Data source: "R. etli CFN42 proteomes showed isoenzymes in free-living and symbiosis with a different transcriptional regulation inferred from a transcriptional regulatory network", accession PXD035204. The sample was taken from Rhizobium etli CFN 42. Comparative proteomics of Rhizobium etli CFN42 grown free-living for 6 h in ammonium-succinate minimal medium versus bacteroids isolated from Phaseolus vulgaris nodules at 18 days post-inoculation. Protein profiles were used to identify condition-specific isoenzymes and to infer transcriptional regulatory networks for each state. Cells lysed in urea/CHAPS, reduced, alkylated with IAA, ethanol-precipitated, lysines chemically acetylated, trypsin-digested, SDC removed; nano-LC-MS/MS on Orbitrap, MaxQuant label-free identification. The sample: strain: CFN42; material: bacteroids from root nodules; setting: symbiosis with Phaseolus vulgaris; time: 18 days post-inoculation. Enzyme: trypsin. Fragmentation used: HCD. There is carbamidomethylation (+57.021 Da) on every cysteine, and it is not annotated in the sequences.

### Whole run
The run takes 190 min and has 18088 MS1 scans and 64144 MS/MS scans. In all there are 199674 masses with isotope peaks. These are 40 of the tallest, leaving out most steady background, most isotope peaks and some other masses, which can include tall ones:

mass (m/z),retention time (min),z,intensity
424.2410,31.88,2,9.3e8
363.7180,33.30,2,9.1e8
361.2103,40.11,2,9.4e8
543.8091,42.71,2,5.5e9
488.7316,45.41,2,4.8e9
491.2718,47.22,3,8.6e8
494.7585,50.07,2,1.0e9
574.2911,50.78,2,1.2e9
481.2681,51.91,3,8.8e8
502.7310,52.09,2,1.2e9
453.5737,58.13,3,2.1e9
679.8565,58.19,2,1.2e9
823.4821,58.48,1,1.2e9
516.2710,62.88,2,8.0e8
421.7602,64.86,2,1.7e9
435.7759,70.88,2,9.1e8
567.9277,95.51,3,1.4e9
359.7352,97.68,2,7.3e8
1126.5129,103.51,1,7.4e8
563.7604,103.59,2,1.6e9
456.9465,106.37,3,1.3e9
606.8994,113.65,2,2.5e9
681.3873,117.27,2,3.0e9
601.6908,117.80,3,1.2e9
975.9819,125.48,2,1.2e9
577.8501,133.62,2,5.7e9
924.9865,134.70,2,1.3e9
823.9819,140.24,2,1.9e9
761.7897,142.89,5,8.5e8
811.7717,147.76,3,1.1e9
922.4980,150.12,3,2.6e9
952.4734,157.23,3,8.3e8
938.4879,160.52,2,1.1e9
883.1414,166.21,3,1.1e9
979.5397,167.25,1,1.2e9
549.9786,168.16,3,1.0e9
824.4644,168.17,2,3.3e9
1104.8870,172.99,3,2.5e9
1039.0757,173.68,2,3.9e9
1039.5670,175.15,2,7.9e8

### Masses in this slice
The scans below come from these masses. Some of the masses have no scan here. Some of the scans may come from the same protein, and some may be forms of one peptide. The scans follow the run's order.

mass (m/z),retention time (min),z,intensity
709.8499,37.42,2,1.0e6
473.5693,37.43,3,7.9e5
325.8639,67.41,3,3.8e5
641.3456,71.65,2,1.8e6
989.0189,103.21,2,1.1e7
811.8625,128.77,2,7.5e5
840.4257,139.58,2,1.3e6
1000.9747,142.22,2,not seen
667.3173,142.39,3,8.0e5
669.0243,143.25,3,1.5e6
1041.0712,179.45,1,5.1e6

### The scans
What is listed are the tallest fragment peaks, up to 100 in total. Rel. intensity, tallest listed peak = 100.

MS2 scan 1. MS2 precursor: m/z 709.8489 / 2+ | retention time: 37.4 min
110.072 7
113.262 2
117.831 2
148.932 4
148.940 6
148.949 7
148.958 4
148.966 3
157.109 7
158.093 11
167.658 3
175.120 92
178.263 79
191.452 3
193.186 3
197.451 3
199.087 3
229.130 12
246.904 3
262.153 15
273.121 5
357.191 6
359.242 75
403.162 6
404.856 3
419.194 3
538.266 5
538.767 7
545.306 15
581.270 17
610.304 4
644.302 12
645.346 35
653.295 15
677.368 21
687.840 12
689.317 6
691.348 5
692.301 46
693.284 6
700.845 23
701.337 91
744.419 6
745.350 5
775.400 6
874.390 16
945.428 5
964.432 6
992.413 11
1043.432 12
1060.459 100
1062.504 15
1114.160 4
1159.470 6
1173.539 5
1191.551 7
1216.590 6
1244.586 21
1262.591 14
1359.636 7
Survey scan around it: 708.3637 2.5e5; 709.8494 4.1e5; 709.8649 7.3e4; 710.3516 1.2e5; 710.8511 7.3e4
Rank 1: RAESAETEADLAR (almost certain, 99%)
From: Hypothetical conserved protein (RHE_CH03540, Q2K4E0)
Fragment assignments: y1 (175.120), y3 (359.242), y5 (545.306), y7 (775.400), y10 (1062.504), y11 (1191.551), y12 (1262.591), b3 (357.191), b6 (644.302), b7 (745.350), b8 (874.390), b9 (945.428), b10 (1060.459), b11 (1173.539), b12 (1244.586), y1-H2O (157.109), y1-NH3 (158.093), y2-NH3 (229.130), b10-NH3 (1043.432), a12 (1216.590), prec-H2O^2 (700.845), prec-NH3^2 (701.337)

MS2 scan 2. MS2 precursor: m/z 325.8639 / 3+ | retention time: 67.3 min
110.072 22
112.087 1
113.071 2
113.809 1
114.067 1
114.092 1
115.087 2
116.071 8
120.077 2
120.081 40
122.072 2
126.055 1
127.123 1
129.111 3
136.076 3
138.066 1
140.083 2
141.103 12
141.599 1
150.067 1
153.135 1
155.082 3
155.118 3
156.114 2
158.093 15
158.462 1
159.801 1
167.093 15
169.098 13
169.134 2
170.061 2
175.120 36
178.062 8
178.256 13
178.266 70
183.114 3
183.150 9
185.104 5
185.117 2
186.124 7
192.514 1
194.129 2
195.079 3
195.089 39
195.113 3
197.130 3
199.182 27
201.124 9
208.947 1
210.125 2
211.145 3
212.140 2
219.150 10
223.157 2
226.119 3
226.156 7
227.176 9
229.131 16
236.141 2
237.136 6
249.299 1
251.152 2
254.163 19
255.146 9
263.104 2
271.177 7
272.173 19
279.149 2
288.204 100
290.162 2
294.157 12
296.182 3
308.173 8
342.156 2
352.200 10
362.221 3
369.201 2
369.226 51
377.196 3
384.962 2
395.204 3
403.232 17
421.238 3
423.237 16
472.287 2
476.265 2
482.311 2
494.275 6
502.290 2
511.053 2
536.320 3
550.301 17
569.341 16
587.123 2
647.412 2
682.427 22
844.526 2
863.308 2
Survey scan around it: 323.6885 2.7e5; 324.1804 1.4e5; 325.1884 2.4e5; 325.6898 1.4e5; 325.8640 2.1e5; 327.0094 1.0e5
Rank 1: VGHLSLPRP (almost certain, 99%)
From: Hypothetical conserved protein (RHE_CH03540, Q2K4E0)
Fragment assignments: y1 (116.071), y2 (272.173), y3 (369.226), y3^2 (185.117), y4 (482.311), y5 (569.341), y6 (682.427), b3 (294.157), b5 (494.275), y2-H2O (254.163), y2-NH3 (255.146), y3-NH3 (352.200), b5-H2O (476.265), int(GHL) (308.173), int(GHLS) (395.204), immonium H (110.072), immonium R-NH3 (112.087)

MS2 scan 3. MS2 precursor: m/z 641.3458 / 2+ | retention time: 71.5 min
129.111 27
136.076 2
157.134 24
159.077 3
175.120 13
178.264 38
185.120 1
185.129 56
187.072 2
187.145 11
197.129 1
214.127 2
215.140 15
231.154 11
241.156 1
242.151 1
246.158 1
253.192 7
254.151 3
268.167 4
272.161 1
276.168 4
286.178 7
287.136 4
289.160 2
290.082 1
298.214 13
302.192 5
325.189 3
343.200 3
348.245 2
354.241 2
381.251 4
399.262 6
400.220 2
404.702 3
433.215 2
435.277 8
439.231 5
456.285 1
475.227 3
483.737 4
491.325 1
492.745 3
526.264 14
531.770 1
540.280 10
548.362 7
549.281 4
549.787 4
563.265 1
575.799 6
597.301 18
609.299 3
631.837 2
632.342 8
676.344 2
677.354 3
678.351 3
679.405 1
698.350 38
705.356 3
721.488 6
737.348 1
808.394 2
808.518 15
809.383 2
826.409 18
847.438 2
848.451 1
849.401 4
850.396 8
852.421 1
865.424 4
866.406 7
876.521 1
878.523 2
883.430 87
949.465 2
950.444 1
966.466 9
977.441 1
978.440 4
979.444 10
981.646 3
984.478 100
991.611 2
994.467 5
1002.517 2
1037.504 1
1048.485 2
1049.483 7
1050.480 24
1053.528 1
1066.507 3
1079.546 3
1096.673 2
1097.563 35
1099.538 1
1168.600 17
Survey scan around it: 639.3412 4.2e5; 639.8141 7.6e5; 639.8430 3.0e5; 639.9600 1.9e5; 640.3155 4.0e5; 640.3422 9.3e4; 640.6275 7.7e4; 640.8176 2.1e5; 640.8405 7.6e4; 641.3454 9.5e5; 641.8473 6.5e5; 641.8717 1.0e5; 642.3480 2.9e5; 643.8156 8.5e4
Rank 1: IALTGQTASYTR (almost certain, 99%)
From: Hypothetical conserved protein (RHE_CH02590, Q2K724)
Fragment assignments: y1 (175.120), y2 (276.168), y3 (439.231), y4 (526.264), y5 (597.301), y6 (698.350), y7 (826.409), y8 (883.430), y9 (984.478), y9^2 (492.745), y10 (1097.563), y10^2 (549.281), y11 (1168.600), b2 (185.129), b3 (298.214), b4 (399.262), b5 (456.285), y7-H2O (808.394), y7-NH3 (809.383), y7-H2O^2 (404.702), y8-H2O (865.424), y8-NH3 (866.406), y8-H2O^2 (433.215), y9-H2O (966.466), y9-H2O^2 (483.737), y10-H2O (1079.546), y10-H2O^2 (540.280), y11-H2O^2 (575.799), b4-H2O (381.251), a2 (157.134), prec-H2O^2 (632.342), int(TG) (159.077), int(LT-CO) (187.145), int(LT-H2O) (197.129), int(LT) (215.140), int(LTG-H2O) (254.151), int(ALT-H2O) (268.167), int(LTG) (272.161), int(ALT) (286.178), int(TGQ) (287.136), int(ALTG) (343.200), int(LTGQ) (400.220), immonium Y (136.076), y10^2 isotope (549.787)

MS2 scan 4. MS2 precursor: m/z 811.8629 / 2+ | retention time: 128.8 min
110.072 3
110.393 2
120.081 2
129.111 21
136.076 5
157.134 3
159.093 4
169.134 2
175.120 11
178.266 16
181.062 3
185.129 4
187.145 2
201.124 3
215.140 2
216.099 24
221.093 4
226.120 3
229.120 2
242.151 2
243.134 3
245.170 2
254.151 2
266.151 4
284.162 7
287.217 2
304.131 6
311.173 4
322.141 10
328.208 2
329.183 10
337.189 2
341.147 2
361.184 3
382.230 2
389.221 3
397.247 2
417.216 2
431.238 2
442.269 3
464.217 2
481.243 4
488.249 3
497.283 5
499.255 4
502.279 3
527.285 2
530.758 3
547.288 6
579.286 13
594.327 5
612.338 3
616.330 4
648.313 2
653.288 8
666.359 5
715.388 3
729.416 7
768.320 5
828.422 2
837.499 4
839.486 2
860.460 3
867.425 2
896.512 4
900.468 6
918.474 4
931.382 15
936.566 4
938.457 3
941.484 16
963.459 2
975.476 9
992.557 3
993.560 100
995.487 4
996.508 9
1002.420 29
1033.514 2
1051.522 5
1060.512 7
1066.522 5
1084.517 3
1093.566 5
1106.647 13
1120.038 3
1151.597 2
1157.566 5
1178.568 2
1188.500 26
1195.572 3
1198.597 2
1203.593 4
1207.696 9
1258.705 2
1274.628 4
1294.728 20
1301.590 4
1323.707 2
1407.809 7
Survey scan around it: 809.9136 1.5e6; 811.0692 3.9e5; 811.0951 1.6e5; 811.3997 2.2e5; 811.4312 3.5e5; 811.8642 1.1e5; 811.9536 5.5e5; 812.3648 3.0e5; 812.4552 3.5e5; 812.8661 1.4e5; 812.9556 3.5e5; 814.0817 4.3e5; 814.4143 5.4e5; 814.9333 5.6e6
Rank 1: YGTLWAYDYEGER (almost certain, 99%)
From: Hypothetical conserved protein (RHE_CH02590, Q2K724)
Fragment assignments: y1 (175.120), y3 (361.184), y5 (653.288), y6 (768.320), y7 (931.382), y8 (1002.420), y9 (1188.500), y10 (1301.590), b2 (221.093), b3 (322.141), b3-H2O (304.131), b4-H2O (417.216), immonium Y (136.076), immonium W (159.093)

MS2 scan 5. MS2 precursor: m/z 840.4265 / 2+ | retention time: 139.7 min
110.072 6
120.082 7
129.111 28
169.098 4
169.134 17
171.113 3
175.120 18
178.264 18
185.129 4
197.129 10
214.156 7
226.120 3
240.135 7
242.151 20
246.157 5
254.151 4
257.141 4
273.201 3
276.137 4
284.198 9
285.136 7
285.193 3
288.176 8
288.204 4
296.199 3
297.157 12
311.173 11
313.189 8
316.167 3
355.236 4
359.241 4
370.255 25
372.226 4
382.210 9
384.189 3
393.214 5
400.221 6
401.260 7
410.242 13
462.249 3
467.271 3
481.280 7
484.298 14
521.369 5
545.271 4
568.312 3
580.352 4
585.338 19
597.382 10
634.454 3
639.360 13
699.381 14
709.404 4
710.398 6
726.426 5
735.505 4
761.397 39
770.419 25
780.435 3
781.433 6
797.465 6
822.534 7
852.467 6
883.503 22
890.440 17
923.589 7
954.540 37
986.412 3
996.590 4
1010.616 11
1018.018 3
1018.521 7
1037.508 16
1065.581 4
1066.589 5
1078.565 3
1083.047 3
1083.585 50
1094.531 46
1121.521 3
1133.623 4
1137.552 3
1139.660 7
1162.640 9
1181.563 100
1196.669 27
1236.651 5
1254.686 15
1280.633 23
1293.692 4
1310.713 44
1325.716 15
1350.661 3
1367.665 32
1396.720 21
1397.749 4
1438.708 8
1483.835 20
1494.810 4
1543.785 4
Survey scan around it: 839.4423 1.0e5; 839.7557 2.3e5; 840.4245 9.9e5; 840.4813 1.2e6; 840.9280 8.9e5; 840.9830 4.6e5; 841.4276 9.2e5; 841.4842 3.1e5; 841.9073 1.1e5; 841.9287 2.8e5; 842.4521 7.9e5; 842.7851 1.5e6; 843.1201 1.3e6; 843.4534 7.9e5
Rank 1: GALASVSGFEPTTWTR (almost certain, 99%)
From: Hypothetical conserved protein (RHE_CH03540, Q2K4E0)
Fragment assignments: y1 (175.120), y3 (462.249), y6 (761.397), y7 (890.440), y8 (1037.508), y9 (1094.531), y10 (1181.563), y11 (1280.633), y12 (1367.665), y13 (1438.708), b3 (242.151), b4 (313.189), b5 (400.221), b5-H2O (382.210), b6-H2O (481.280), b7-H2O (568.312), a3 (214.156), a4 (285.193), a5 (372.226), immonium F (120.082)

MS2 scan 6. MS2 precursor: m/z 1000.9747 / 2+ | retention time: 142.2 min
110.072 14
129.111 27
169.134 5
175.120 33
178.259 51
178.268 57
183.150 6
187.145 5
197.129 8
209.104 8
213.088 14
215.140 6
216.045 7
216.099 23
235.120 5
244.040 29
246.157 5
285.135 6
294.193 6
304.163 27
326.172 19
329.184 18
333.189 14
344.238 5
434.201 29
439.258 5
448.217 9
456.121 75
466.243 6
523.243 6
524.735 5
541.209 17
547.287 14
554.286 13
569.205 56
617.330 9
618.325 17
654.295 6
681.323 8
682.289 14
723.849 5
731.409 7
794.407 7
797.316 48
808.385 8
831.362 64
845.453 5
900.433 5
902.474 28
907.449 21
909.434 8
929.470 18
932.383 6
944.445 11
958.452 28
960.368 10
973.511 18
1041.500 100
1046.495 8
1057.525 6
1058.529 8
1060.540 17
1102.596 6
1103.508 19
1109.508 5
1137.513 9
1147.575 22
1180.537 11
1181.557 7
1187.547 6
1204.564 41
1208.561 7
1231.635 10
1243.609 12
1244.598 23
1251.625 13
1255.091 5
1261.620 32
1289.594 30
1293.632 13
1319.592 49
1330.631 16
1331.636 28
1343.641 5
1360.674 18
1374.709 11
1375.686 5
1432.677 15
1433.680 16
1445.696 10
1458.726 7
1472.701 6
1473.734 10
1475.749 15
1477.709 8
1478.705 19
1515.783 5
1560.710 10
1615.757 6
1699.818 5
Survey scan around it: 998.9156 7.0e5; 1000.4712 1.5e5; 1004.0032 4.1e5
Rank 1: AWQHFSWVPEDLEEAR via the M+1 peak (highly likely, 85%)
From: Probable hemolysin protein (RHE_CH00749, Q2KC73)
Fragment assignments: y1 (175.120), y2 (246.157), y5 (617.330), y8 (958.452), y9 (1057.525), y10 (1243.609), y11 (1330.631), y12 (1477.709), b4 (523.243), b12-H2O (1478.705), immonium H (110.072), y9 isotope (1058.529), y11 isotope (1331.636)

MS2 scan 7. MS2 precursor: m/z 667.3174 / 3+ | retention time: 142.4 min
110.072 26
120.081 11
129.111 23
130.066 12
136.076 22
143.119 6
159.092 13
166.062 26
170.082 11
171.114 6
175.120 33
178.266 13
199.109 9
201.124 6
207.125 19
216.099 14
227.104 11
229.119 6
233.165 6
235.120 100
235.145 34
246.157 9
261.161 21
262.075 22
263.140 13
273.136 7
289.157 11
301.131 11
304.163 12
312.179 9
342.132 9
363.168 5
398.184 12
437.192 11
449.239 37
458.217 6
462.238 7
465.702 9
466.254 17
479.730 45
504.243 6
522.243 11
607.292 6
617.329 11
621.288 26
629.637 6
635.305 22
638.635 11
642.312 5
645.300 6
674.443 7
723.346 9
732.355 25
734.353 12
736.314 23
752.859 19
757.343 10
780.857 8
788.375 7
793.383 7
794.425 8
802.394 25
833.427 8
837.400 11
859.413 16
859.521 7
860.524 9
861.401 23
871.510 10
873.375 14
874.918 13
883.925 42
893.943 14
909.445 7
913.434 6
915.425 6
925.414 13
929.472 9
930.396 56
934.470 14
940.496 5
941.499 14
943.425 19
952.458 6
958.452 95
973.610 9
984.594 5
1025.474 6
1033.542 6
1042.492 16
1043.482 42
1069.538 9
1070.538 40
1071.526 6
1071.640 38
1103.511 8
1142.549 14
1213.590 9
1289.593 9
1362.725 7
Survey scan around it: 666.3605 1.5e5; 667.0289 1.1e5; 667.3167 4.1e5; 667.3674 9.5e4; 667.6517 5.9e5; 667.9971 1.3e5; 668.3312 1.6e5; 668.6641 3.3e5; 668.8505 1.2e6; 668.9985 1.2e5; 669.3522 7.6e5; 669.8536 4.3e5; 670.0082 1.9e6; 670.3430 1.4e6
Rank 1: AWQHFSWVPEDLEEAR (almost certain, 99%)
From: Probable hemolysin protein (RHE_CH00749, Q2KC73)
Fragment assignments: y1 (175.120), y2 (246.157), y4 (504.243), y5 (617.329), y6 (732.355), y7 (861.401), y8 (958.452), y8^2 (479.730), b6 (757.343), b7 (943.425), b8 (1042.492), b7-H2O (925.414), b8-NH3 (1025.474), a7 (915.425), int(PED) (342.132), immonium H (110.072), immonium F (120.081), immonium W (159.092)

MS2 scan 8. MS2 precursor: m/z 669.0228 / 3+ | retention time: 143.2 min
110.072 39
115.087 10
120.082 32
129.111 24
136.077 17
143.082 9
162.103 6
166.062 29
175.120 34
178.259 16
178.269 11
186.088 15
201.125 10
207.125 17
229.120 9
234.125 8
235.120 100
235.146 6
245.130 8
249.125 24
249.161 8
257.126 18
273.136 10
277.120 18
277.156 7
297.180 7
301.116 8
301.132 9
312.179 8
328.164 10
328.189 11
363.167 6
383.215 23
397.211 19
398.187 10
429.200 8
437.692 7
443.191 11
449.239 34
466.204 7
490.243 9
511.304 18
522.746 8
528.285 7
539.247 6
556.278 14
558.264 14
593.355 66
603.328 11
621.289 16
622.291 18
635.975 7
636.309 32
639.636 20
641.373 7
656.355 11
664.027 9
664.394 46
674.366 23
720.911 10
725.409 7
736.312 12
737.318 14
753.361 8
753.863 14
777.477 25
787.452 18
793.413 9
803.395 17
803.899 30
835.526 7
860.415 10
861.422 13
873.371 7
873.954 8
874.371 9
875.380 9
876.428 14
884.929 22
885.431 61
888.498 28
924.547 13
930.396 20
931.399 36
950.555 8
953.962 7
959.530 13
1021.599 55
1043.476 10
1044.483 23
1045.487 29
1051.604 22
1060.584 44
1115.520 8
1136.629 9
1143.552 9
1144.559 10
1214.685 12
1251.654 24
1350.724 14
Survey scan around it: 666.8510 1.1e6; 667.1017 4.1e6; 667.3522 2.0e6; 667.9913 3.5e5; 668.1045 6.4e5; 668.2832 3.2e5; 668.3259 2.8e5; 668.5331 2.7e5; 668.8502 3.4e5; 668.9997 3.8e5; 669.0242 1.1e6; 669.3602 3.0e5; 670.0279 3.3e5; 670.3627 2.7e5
Rank 1: AANADIVVDDPFLAPIHAR (almost certain, 99%)
From: FHA domain-containing protein (RHE_PE00147, Q2K0D9)
Fragment assignments: y1 (175.120), y3 (383.215), y5 (593.355), y5^2 (297.180), y6 (664.394), y7 (777.477), y8 (924.547), y9 (1021.599), y9^2 (511.304), y10 (1136.629), y11 (1251.654), y12 (1350.724), b2 (143.082), b3 (257.126), b4 (328.164), b5 (443.191), b6 (556.278), b6-NH3 (539.247), a2 (115.087), a6 (528.285), int(NAD) (301.116), int(DIV) (328.189), int(VVDD) (429.200), immonium H (110.072), immonium F (120.082)

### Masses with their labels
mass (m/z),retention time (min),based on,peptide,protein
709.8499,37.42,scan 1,RAESAETEADLAR,Hypothetical conserved protein (Q2K4E0)
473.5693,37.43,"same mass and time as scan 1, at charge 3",RAESAETEADLAR,Hypothetical conserved protein (Q2K4E0)
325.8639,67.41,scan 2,VGHLSLPRP,Hypothetical conserved protein (Q2K4E0)
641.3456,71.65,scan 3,IALTGQTASYTR,Hypothetical conserved protein (Q2K724)
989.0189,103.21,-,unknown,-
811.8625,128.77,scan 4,YGTLWAYDYEGER,Hypothetical conserved protein (Q2K724)
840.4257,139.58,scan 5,GALASVSGFEPTTWTR,Hypothetical conserved protein (Q2K4E0)
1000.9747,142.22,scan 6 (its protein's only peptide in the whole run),AWQHFSWVPEDLEEAR via the M+1 peak,Probable hemolysin protein (Q2KC73) (rests on one peptide)
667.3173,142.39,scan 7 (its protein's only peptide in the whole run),AWQHFSWVPEDLEEAR,Probable hemolysin protein (Q2KC73) (rests on one peptide)
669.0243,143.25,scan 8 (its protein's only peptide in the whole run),AANADIVVDDPFLAPIHAR,FHA domain-containing protein (Q2K0D9) (rests on one peptide)
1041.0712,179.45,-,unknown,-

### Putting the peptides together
- Scans 1, 2 and 5: 3 peptides of Hypothetical conserved protein (RHE_CH03540, Q2K4E0). These scans cover residues 127-155 and 176-184 of its 184 residues.
- Scans 3 and 4: 2 peptides of Hypothetical conserved protein (RHE_CH02590, Q2K724). These scans cover residues 33-57 of its 133 residues.